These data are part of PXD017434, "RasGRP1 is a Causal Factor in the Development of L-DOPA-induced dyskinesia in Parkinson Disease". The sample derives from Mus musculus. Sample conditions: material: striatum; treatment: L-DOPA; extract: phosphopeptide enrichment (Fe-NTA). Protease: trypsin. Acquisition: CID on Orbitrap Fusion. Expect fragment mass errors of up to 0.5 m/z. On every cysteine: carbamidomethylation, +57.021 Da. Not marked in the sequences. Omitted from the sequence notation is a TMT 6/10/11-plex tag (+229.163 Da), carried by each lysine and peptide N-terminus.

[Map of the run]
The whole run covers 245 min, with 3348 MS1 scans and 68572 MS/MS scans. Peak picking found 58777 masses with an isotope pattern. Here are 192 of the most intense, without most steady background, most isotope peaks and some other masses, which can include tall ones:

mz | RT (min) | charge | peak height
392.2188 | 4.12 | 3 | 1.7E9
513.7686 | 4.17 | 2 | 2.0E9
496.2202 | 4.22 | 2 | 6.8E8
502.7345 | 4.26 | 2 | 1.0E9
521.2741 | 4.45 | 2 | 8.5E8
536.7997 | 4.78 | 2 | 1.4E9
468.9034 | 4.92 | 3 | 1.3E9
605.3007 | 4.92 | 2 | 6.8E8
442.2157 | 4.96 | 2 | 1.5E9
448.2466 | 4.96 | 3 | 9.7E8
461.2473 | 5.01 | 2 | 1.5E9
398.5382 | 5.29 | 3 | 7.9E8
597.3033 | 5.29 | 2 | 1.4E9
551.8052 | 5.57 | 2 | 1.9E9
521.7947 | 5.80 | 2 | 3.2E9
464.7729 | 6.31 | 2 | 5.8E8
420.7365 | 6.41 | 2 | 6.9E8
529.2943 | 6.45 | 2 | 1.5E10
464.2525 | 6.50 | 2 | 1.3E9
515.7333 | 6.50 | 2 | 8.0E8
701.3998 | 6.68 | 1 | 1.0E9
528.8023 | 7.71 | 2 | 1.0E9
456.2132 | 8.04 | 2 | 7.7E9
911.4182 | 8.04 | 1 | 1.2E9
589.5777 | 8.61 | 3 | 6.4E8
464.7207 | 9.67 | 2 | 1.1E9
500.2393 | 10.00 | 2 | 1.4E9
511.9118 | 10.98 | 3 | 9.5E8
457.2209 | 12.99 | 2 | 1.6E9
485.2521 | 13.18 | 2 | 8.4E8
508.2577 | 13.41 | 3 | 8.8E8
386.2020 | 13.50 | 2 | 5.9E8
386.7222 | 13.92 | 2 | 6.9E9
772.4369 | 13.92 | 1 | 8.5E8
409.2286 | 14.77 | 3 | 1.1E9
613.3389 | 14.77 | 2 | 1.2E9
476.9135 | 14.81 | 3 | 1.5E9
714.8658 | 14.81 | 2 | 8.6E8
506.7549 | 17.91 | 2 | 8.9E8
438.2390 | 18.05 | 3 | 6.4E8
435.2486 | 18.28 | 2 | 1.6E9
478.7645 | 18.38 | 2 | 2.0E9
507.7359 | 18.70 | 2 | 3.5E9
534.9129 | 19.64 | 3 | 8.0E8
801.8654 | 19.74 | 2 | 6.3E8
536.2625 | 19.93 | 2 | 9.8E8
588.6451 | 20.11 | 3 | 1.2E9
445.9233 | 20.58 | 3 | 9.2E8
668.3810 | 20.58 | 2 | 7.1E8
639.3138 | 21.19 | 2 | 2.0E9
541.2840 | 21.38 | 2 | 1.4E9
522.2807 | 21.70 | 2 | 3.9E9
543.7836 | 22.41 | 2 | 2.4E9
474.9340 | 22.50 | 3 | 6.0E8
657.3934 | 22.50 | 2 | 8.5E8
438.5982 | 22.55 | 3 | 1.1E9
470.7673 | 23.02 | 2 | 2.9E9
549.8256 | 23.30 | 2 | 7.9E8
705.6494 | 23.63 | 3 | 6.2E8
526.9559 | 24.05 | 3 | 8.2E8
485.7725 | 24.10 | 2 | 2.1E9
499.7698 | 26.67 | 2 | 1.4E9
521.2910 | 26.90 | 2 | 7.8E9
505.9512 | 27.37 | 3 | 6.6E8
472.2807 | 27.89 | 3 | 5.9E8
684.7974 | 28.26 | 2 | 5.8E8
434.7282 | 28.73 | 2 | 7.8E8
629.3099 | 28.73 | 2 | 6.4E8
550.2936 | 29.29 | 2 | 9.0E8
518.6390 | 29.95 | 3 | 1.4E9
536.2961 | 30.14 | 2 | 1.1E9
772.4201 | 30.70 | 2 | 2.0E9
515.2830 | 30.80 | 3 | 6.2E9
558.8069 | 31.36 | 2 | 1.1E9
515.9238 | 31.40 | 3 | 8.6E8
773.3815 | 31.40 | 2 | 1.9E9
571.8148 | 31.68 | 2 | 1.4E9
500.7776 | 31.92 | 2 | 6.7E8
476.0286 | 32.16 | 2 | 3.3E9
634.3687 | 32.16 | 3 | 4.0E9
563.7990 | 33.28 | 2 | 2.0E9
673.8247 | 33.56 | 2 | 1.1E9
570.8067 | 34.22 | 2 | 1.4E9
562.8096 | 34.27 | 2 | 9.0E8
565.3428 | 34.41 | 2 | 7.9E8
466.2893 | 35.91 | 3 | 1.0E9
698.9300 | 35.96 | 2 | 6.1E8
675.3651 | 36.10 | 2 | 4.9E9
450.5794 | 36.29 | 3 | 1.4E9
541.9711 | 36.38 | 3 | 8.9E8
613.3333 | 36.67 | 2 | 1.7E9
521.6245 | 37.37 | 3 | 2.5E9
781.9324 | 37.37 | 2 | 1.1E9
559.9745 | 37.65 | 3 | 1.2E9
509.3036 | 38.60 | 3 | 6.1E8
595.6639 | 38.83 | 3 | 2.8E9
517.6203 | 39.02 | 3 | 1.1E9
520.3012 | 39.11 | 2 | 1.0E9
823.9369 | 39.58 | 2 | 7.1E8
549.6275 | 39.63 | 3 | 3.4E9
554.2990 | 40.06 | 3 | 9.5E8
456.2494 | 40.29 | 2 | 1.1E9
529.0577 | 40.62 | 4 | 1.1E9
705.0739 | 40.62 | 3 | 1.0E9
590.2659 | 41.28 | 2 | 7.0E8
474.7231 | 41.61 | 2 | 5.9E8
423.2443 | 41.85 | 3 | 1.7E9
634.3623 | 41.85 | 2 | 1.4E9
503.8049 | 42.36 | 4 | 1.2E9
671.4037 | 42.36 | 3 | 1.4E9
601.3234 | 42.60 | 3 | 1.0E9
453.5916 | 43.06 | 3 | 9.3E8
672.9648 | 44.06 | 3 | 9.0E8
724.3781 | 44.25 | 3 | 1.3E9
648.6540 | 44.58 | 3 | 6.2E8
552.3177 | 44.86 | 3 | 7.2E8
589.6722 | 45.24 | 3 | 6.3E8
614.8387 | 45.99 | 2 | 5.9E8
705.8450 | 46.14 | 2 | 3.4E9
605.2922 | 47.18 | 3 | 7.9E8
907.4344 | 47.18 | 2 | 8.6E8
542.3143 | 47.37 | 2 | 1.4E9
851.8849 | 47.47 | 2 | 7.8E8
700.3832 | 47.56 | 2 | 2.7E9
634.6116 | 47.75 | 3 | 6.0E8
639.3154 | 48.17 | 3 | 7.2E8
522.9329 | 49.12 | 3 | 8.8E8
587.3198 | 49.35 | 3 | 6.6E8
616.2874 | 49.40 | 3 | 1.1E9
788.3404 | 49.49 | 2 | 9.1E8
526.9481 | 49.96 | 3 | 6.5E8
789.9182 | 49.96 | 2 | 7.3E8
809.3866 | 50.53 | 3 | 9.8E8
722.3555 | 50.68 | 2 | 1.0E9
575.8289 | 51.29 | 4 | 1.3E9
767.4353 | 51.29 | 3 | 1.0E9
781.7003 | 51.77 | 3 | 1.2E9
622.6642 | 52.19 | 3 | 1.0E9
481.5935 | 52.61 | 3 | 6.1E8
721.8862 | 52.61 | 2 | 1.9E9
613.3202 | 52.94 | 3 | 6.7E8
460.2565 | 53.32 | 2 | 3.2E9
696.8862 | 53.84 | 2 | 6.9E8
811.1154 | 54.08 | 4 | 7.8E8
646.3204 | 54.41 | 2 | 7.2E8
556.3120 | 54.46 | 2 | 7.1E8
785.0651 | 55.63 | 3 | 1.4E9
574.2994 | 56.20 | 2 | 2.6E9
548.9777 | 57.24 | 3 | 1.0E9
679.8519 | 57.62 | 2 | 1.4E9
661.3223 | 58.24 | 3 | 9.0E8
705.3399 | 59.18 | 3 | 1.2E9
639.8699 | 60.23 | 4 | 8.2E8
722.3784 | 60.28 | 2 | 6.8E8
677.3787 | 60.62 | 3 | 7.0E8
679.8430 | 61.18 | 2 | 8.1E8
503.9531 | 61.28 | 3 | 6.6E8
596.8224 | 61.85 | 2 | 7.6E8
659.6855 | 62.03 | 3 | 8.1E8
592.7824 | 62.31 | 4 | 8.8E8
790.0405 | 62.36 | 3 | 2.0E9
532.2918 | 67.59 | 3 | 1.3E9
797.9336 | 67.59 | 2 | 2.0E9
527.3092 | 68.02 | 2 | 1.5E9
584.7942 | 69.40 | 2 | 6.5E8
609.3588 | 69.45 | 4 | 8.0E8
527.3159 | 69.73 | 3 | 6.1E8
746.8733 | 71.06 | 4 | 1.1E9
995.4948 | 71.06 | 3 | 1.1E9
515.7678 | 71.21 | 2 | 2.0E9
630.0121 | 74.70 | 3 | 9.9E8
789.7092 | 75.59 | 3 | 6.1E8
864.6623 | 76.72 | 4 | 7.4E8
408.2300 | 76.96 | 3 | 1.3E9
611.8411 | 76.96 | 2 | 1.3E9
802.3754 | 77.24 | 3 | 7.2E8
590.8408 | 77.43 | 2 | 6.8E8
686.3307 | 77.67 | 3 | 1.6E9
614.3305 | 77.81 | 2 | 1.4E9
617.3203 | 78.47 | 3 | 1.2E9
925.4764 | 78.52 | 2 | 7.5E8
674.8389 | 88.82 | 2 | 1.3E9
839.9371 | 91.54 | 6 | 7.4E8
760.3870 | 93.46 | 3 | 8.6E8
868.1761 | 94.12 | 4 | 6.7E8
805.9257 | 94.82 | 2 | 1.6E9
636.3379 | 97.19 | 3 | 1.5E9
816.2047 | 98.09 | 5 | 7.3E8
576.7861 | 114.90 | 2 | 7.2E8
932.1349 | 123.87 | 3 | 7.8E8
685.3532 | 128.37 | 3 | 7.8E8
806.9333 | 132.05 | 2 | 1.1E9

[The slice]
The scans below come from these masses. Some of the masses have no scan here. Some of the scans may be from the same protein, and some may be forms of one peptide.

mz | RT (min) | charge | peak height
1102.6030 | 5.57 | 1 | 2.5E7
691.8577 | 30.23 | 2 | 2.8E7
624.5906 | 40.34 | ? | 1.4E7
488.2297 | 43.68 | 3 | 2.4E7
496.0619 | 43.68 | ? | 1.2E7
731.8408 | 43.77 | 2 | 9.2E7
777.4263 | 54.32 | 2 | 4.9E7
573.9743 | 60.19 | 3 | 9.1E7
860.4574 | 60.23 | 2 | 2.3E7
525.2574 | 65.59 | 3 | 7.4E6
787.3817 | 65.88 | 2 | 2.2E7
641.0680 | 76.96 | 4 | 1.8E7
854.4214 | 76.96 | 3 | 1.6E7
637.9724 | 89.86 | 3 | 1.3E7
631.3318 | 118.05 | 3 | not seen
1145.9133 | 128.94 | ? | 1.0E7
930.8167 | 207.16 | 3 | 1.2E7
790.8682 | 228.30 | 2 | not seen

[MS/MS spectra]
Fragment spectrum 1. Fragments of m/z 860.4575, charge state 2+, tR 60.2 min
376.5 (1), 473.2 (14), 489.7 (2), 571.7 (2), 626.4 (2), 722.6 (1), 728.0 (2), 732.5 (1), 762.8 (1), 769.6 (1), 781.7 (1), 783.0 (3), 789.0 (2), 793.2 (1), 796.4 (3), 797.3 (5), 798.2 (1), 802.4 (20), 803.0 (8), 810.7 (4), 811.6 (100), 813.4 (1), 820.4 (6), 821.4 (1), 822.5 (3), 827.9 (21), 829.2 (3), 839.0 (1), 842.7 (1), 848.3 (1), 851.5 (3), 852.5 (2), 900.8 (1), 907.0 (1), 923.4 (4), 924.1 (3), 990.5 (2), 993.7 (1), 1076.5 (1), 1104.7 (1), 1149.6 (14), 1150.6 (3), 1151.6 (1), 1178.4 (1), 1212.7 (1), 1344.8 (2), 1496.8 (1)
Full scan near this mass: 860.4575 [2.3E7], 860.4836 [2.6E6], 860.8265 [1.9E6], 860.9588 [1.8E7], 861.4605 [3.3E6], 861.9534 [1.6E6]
Peak annotations: y8 (1149.6) | b5 (797.3) | b3-H3PO4 (473.2) | b6-H3PO4 (796.4) | precursor-H3PO4^2 (811.6) | precursor-H2O^2 (851.5) | b5 iso1 (798.2) | y8 iso1 (1150.6)
Assignment: SSS[+79.9663]PEPVTHLK (confidence 85%); or S[+79.9663]SSPEPVTHLK (confidence 10%); or SS[+79.9663]SPEPVTHLK (confidence 5%)

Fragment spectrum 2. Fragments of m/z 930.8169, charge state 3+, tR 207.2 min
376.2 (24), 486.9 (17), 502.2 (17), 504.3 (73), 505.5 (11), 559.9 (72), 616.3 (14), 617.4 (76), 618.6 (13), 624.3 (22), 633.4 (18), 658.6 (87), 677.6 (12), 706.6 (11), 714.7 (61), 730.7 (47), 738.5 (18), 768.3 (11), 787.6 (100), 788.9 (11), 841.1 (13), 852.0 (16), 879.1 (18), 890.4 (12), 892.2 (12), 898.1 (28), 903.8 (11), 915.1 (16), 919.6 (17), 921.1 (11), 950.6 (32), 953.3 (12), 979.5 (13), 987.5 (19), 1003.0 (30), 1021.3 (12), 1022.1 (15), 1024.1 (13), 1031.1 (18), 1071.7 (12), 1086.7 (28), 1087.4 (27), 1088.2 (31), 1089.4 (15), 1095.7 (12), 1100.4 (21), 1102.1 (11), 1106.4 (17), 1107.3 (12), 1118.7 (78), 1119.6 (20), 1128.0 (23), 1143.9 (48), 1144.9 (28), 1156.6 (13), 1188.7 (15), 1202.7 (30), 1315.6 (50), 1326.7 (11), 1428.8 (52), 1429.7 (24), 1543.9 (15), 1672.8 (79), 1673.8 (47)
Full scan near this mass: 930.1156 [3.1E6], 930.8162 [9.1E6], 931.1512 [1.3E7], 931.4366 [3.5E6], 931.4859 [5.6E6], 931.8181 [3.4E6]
Peak annotations: y1 (376.2) | y2 (504.3) | y3 (617.4) | y5 (787.6) | y6 (950.6) | y8 (1118.7) | y8^2 (559.9) | y9^2 (624.3) | y11^2 (738.5) | y13^2 (852.0) | b8 (1202.7) | b9 (1315.6) | b10 (1428.8) | b10^2 (714.7) | b12 (1672.8) | b14^2 (921.1) | b16^2 (1031.1) | b18^2 (1143.9) | y19-H3PO4^2 (1188.7) | b16-H2O^2 (1022.1) | y8 iso1 (1119.6) | b10 iso1 (1429.7) | b12 iso1 (1673.8)
Assignment: SLSQS[+79.9663]FENLLDEPAYGLIQK (confidence 45%); or SLS[+79.9663]QSFENLLDEPAYGLIQK (confidence 40%); or S[+79.9663]LSQSFENLLDEPAYGLIQK (confidence 10%)

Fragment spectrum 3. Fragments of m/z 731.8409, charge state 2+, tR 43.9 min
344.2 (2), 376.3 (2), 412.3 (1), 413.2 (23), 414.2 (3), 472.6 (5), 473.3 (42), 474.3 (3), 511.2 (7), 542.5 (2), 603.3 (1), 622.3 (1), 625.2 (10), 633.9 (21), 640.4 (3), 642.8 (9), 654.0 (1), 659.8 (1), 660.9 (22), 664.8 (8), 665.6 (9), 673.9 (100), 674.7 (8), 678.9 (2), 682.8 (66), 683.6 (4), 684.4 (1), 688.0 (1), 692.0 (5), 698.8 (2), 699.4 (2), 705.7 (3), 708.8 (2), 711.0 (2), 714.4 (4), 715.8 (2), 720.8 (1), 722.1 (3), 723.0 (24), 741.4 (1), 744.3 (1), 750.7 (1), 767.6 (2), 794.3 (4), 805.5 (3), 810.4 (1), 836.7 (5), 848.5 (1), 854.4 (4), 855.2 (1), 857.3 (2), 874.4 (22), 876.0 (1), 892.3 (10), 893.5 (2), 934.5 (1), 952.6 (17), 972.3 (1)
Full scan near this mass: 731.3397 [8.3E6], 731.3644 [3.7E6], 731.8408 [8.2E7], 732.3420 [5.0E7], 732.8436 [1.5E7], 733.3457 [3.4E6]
Peak annotations: y2 (473.3) | y3 (640.4) | y6 (952.6) | b1 (344.2) | b2 (511.2) | y6-H3PO4 (854.4) | b2-H3PO4 (413.2) | b5-H2O (805.5) | b6-H3PO4 (892.3) | precursor-H3PO4^2 (682.8) | precursor-H2O^2 (723.0) | b2-H3PO4 iso1 (414.2) | y2 iso1 (474.3) | y6-H3PO4 iso1 (855.2)
Assignment: NS[+79.9663]PNTS[+79.9663]PK (confidence 98%)

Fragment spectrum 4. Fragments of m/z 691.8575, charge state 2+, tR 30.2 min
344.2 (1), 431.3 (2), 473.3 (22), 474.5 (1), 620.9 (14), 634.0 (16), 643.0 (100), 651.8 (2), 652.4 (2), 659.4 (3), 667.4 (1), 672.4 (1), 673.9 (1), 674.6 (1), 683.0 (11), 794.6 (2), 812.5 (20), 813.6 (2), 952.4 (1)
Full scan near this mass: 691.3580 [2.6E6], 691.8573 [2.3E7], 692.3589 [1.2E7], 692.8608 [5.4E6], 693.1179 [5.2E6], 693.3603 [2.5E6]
Relative to scan 3, the neutral mass is about 79.97 Da lighter. Shared peaks include that scan's b1 and y2. Moved by the same mass: scan 3's b2 to 431.3.
Peak annotations: y2 (473.3) | b1 (344.2) | b2 (431.3) | b6-H3PO4 (812.5) | precursor-H3PO4^2 (643.0) | precursor-H2O^2 (683.0) | y2 iso1 (474.5) | b6-H3PO4 iso1 (813.6)
Assignment: NSPNTS[+79.9663]PK (confidence 80%); or NSPNT[+79.9663]SPK (confidence 10%)

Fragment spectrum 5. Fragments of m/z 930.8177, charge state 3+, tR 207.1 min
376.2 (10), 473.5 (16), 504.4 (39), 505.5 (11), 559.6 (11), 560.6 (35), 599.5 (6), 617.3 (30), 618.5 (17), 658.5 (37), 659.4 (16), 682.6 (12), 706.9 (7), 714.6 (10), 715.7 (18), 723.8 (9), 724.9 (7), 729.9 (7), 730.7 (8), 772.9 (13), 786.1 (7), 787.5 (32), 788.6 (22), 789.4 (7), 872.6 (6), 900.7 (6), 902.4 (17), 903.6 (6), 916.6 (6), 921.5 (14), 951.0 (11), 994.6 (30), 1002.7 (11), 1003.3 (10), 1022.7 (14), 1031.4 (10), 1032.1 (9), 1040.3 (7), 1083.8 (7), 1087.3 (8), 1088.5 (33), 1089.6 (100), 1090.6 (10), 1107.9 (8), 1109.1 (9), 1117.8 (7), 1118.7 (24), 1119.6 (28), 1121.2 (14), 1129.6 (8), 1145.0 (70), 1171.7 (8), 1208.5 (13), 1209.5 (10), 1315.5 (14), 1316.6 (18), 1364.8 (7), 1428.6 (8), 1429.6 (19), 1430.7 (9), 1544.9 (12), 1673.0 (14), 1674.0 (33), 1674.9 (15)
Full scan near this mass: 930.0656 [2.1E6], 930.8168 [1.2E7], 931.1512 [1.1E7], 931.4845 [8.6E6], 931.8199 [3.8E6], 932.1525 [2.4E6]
Peak annotations: y1 (376.2) | y2 (504.4) | y3 (617.3) | y4 (730.7) | y5 (787.5) | y8 (1118.7) | y14^2 (916.6) | b7 (1088.5) | b9 (1315.5) | b9^2 (658.5) | b10 (1428.6) | b15^2 (1002.7) | b16^2 (1031.4) | b17^2 (1087.3) | b19^2 (1208.5) | y3-H2O (599.5) | y12-H2O^2 (786.1) | b11-H3PO4^2 (723.8) | y2 iso1 (505.5)
Assignment: SLS[+79.9663]QSFENLLDEPAYGLIQK (confidence 40%); or SLSQS[+79.9663]FENLLDEPAYGLIQK (confidence 40%); or S[+79.9663]LSQSFENLLDEPAYGLIQK (confidence 15%)

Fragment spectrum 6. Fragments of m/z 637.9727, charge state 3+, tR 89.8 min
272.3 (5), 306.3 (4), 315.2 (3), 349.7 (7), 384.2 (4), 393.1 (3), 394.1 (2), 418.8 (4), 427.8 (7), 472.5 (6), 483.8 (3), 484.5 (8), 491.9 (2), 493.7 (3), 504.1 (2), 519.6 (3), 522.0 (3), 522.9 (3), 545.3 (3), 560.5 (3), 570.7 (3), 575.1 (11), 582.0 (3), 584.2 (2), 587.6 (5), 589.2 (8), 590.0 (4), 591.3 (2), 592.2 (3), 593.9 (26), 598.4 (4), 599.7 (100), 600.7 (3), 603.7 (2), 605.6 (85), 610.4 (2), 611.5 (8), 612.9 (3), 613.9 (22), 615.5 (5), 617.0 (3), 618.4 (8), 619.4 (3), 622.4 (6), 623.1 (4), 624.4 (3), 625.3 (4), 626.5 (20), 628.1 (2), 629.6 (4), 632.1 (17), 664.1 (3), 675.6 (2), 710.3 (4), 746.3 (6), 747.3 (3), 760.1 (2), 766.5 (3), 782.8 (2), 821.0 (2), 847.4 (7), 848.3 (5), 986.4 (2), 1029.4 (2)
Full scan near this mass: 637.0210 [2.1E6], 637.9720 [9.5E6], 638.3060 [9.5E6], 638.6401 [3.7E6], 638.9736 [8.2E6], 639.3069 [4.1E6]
Peak annotations: y2 (272.3) | y4 (545.3) | y6 (746.3) | y7 (847.4) | b3 (611.5) | b6-H3PO4^2 (427.8) | b7-H3PO4^2 (484.5) | b8-H2O^2 (575.1) | precursor-H3PO4^3 (605.6) | y6 iso1 (747.3) | y7 iso1 (848.3)
Assignment: LMHSSS[+79.9663]LTNSCIPR (confidence 45%); or LMHSS[+79.9663]SLTNSCIPR (confidence 45%); or LMHS[+79.9663]SSLTNSCIPR (confidence 5%)

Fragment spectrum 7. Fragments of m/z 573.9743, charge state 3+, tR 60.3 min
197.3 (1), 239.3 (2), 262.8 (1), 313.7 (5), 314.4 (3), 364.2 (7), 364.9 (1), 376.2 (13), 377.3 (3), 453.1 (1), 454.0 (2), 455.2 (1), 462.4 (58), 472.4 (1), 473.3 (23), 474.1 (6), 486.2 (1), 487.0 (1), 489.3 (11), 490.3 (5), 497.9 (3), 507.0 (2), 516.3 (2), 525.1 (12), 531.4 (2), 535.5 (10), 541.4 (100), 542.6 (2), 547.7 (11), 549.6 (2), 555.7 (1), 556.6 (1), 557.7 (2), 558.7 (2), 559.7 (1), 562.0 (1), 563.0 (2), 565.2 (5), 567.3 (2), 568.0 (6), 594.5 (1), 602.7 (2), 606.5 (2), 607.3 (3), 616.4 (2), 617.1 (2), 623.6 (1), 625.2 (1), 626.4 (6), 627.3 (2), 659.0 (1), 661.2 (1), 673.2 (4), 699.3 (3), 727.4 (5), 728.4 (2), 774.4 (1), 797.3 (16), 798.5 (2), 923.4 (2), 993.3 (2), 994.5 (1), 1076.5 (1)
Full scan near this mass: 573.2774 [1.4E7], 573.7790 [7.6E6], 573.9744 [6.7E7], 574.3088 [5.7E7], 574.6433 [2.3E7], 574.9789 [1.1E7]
Peak annotations: y1 (376.2) | y2 (489.3) | y3 (626.4) | y3^2 (313.7) | y4 (727.4) | y4^2 (364.2) | y6^2 (462.4) | b5 (797.3) | b7 (993.3) | b8^2 (547.7) | b3-H3PO4 (473.3) | b5-H3PO4 (699.3) | b9-H3PO4^2 (567.3) | b9-H2O^2 (607.3) | precursor-H3PO4^3 (541.4) | y1 iso1 (377.3) | b3-H3PO4 iso1 (474.1) | y2 iso1 (490.3) | y3 iso1 (627.3) | y4 iso1 (728.4) | b7 iso1 (994.5)
Assignment: SSS[+79.9663]PEPVTHLK (confidence 85%); or SS[+79.9663]SPEPVTHLK (confidence 10%); or S[+79.9663]SSPEPVTHLK (confidence 5%)

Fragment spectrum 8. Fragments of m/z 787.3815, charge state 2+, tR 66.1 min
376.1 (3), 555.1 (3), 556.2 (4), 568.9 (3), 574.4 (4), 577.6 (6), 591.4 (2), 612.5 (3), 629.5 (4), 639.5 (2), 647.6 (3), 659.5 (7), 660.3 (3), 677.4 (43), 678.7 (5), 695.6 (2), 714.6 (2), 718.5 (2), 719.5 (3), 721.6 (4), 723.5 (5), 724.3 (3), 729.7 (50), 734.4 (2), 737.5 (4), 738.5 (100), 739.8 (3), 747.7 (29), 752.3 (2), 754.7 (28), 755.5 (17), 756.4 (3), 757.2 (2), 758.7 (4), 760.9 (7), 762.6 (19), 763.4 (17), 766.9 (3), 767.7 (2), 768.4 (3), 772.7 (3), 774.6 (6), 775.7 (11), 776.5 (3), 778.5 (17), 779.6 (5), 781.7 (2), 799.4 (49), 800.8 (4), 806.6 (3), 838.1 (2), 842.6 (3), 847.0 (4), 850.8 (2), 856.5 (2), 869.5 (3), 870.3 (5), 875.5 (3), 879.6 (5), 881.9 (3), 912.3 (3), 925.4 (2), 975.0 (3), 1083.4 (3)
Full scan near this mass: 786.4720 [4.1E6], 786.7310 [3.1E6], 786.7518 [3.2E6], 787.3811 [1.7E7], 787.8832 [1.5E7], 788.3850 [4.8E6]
Peak annotations: y5 (574.4) | y7 (799.4) | b5 (775.7) | b5-H3PO4 (677.4) | b6-H3PO4 (774.6) | b8-H2O (1083.4) | precursor-H3PO4^2 (738.5) | precursor-H2O^2 (778.5) | b5 iso1 (776.5)
Assignment: GGYST[+79.9663]PQTLANR (confidence 55%); or GGYS[+79.9663]TPQTLANR (confidence 25%)

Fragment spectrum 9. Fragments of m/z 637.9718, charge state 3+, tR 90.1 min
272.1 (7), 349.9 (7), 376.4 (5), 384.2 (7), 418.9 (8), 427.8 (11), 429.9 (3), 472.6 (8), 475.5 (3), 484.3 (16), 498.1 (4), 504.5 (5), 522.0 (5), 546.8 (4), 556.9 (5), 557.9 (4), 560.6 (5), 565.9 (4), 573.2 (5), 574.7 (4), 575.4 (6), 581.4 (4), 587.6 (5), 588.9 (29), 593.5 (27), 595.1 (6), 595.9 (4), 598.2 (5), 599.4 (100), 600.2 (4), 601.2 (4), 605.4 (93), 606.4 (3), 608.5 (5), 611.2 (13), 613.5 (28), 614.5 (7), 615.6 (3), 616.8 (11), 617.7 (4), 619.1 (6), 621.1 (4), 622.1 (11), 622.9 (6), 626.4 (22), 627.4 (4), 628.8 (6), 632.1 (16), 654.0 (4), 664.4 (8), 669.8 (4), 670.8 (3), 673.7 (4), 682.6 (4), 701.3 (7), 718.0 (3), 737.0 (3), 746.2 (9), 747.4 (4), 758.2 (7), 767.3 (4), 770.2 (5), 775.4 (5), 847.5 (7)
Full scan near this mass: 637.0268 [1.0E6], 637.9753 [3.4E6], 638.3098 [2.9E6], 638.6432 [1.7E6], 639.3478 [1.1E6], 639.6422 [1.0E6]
Peak annotations: y2 (272.1) | y6 (746.2) | b3 (611.2) | b5-H3PO4 (767.3) | b5-H3PO4^2 (384.2) | b6-H3PO4^2 (427.8) | b7-H3PO4^2 (484.3) | precursor-H3PO4^3 (605.4) | y6 iso1 (747.4)
Assignment: LMHSS[+79.9663]SLTNSCIPR (confidence 60%); or LMHS[+79.9663]SSLTNSCIPR (confidence 20%); or LMHSSS[+79.9663]LTNSCIPR (confidence 15%)

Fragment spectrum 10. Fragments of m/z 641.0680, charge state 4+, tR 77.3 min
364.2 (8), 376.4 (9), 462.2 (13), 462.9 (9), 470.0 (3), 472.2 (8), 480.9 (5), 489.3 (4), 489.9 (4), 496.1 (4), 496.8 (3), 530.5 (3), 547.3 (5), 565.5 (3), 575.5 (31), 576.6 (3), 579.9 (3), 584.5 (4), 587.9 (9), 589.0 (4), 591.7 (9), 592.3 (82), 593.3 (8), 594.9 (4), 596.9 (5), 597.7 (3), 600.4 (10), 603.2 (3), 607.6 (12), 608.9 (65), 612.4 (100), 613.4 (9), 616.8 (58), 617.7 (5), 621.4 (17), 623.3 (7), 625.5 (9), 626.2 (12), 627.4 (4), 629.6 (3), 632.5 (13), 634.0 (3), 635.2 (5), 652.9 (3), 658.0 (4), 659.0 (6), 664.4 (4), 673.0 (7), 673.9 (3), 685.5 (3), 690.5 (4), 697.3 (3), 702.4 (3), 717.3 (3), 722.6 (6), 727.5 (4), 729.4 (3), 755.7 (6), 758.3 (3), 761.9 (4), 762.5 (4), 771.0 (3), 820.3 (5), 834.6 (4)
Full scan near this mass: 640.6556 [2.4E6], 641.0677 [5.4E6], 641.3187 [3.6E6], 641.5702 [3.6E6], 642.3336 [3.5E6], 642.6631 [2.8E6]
Against scan 7, the neutral mass is about 841.34 Da heavier. The peaks in common include scan 7's y1, y4 and y6^2.
Peak annotations: y1 (376.4) | y4 (727.5) | y6^2 (462.2) | y8^2 (575.5) | b3 (547.3) | b10-H3PO4^2 (771.0) | precursor-H3PO4^4 (616.8)
Assignment: SDDSKS[+79.9663]SS[+79.9663]PEPVTHLK (confidence 55%); or SDDS[+79.9663]KSSS[+79.9663]PEPVTHLK (confidence 20%); or SDDSKSS[+79.9663]S[+79.9663]PEPVTHLK (confidence 10%); or S[+79.9663]DDSKSSS[+79.9663]PEPVTHLK (confidence 5%)

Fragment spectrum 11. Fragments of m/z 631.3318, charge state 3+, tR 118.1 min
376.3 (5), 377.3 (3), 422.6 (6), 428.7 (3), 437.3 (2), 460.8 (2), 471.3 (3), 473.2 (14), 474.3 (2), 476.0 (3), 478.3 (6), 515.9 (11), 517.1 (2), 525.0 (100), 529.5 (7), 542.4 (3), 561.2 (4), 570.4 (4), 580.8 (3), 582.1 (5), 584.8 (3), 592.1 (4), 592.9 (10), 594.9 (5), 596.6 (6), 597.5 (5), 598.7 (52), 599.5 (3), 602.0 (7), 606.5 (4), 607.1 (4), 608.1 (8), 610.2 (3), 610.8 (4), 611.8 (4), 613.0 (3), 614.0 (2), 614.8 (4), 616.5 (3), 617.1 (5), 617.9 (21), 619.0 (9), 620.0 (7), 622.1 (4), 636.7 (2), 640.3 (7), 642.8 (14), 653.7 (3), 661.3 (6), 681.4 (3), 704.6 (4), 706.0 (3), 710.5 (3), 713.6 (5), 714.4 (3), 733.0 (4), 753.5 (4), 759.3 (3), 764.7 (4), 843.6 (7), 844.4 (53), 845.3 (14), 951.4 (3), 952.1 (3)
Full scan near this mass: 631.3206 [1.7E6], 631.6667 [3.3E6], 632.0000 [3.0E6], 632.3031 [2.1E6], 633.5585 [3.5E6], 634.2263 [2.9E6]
Peak annotations: y1 (376.3) | y2 (473.2) | y3 (640.3) | y4 (753.5) | y6 (951.4) | y7^2 (525.0) | b5 (844.4) | y7-H2O^2 (515.9) | b9-H2O^2 (617.9) | precursor-H3PO4^3 (598.7) | y2 iso1 (474.3) | b5 iso1 (845.3)
Assignment: LEDEQPPTLS[+79.9663]PK (confidence 98%)

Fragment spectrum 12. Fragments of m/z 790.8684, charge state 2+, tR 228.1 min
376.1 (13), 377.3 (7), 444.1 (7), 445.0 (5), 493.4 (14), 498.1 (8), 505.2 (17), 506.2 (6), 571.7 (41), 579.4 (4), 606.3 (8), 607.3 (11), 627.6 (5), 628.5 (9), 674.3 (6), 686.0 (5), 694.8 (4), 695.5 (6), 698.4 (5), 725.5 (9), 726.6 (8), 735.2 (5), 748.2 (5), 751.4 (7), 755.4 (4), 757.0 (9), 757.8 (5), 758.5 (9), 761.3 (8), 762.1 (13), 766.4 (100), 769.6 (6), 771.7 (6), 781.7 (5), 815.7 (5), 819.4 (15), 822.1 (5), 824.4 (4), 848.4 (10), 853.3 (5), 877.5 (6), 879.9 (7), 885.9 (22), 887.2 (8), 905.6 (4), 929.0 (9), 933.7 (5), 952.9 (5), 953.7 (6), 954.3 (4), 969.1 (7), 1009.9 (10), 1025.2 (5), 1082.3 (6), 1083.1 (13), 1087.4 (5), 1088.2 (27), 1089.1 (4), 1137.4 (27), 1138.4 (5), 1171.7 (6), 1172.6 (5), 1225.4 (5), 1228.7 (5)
Peak annotations: no ion series assigned
Assignment: unassigned

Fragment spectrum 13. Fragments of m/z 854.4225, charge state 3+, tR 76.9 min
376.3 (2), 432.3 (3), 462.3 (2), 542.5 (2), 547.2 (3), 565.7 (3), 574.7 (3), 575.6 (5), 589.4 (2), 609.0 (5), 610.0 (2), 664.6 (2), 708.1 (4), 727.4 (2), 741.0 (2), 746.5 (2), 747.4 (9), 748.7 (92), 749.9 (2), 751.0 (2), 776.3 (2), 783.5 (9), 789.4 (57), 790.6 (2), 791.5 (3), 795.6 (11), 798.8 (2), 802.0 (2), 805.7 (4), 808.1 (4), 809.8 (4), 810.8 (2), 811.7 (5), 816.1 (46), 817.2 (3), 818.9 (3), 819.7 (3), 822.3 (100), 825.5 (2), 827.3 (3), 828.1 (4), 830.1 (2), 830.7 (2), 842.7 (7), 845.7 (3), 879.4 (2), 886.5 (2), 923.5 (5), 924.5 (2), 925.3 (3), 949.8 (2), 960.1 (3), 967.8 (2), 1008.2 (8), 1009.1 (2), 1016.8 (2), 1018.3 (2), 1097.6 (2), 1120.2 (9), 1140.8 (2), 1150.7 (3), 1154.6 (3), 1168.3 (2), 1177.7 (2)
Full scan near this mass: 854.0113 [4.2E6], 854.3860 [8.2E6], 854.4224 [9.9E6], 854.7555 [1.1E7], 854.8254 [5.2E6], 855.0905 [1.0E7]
Peak annotations: y1 (376.3) | y4 (727.4) | y6 (923.5) | y13^2 (1008.2) | b2 (432.3) | b3 (547.2) | precursor-H3PO4^3 (822.3)
Assignment: SDDS[+79.9663]KSSS[+79.9663]PEPVTHLK (confidence 50%); or SDDSKSS[+79.9663]S[+79.9663]PEPVTHLK (confidence 20%); or SDDSKS[+79.9663]SS[+79.9663]PEPVTHLK (confidence 15%)

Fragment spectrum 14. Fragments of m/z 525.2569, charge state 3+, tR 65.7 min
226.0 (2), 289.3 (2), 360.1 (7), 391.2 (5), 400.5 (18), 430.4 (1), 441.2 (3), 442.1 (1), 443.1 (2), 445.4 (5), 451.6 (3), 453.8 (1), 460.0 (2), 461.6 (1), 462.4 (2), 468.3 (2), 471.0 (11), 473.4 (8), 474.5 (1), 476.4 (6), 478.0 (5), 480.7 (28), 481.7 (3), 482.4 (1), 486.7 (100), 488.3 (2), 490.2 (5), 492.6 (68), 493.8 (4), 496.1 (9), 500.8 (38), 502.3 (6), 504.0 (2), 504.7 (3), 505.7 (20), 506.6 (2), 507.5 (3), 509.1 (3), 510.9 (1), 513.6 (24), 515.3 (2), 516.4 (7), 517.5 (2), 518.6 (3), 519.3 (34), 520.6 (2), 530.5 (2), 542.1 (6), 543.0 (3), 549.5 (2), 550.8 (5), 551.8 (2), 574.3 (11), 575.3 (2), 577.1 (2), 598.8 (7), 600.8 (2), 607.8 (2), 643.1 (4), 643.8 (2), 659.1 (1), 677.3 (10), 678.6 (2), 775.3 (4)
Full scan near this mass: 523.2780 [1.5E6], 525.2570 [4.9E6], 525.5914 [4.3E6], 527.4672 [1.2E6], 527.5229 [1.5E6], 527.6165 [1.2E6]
Peak annotations: y3 (360.1) | y4 (473.4) | y5 (574.3) | y7^2 (400.5) | b5 (775.3) | b7^2 (500.8) | b5-H3PO4 (677.3) | b8-H3PO4^2 (502.3) | precursor-H3PO4^3 (492.6) | precursor-H2O^3 (519.3) | y4 iso1 (474.5) | y5 iso1 (575.3)
Assignment: GGYST[+79.9663]PQTLANR (confidence 75%); or GGYS[+79.9663]TPQTLANR (confidence 25%)

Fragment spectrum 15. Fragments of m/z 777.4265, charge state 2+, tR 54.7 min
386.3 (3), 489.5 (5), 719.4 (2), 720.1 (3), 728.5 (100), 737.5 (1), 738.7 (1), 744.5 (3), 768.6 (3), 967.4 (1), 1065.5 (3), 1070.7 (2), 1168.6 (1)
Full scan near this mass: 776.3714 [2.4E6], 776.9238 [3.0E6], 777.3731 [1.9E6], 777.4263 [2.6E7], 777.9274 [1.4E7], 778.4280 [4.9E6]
Peak annotations: y2 (489.5) | y8 (1168.6) | b1 (386.3) | b7 (1065.5) | y8-H3PO4 (1070.7) | b7-H3PO4 (967.4) | precursor-H3PO4^2 (728.5) | precursor-H2O^2 (768.6)
Assignment: RPS[+79.9663]VNSDLK (confidence 45%); or RPSVNS[+79.9663]DLK (confidence 40%); or RPHMS[+79.9663]FLK (confidence 5%)

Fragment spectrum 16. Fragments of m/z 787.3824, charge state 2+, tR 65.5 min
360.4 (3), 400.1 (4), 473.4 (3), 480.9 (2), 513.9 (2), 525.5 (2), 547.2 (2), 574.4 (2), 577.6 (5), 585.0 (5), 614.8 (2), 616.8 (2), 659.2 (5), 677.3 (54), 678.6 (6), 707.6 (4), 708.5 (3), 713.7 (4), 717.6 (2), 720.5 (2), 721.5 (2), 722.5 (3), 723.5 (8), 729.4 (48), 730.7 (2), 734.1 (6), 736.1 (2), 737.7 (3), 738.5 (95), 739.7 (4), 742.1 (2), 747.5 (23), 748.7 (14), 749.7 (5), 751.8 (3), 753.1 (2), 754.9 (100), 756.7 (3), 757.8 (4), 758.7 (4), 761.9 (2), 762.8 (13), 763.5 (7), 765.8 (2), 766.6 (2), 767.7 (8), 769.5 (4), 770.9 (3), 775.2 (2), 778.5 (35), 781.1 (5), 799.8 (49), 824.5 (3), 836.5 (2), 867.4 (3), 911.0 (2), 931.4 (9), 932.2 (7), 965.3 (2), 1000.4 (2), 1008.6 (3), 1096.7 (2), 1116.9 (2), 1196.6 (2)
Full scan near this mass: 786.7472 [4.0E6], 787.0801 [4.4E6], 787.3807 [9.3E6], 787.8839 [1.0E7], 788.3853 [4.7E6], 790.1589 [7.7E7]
Peak annotations: y3 (360.4) | y4 (473.4) | y5 (574.4) | y7 (799.8) | b7 (1000.4) | b5-H3PO4 (677.3) | a5 (747.5) | precursor-H3PO4^2 (738.5) | precursor-H2O^2 (778.5)
Assignment: GGYST[+79.9663]PQTLANR (confidence 60%); or GGYS[+79.9663]TPQTLANR (confidence 30%)

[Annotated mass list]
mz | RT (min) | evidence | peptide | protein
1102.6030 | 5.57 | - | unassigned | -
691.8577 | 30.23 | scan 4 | NSPNTS[+79.9663]PK (site uncertain) | Kcnma1
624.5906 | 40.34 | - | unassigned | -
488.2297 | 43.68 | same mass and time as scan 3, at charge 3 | NS[+79.9663]PNTS[+79.9663]PK | Kcnma1
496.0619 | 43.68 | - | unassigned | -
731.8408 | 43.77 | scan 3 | NS[+79.9663]PNTS[+79.9663]PK | Kcnma1
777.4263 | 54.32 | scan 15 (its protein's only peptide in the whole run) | RPS[+79.9663]VNSDLK (site uncertain) | Rasd2 (rests on one peptide)
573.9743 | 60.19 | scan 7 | SSS[+79.9663]PEPVTHLK (site uncertain) | Arhgap1
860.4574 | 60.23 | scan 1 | SSS[+79.9663]PEPVTHLK (site uncertain) | Arhgap1
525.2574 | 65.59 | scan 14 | GGYST[+79.9663]PQTLANR (site uncertain) | Kcnma1
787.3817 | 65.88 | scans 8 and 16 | GGYST[+79.9663]PQTLANR (site uncertain) | Kcnma1
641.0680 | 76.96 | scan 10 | SDDSKS[+79.9663]SS[+79.9663]PEPVTHLK (site uncertain) | Arhgap1
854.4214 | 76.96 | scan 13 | SDDS[+79.9663]KSSS[+79.9663]PEPVTHLK (site uncertain) | Arhgap1
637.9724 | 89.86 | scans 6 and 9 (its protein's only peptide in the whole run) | LMHSS[+79.9663]SLTNSCIPR (site uncertain) | Pde4d (rests on one peptide)
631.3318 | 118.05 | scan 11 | LEDEQPPTLS[+79.9663]PK | Kcnma1
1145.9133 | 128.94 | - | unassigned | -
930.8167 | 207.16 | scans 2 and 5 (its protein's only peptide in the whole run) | SLSQS[+79.9663]FENLLDEPAYGLIQK (site uncertain) | Tbc1d15 (rests on one peptide)
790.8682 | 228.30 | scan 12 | unassigned | -

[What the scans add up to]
- Scans 1, 7, 10 and 13: 2 peptides of Rho GTPase-activating protein 1 (Arhgap1, Q5FWK3). These scans cover residues 44-59 of its 439 residues.
- Scans 3, 4, 11, 14 and 16: 3 peptides of Calcium-activated potassium channel subunit alpha-1 (Kcnma1, Q08460). These scans cover residues 702-713, 723-730 and 1057-1068 of its 1209 residues. Scan 8 may belong here too.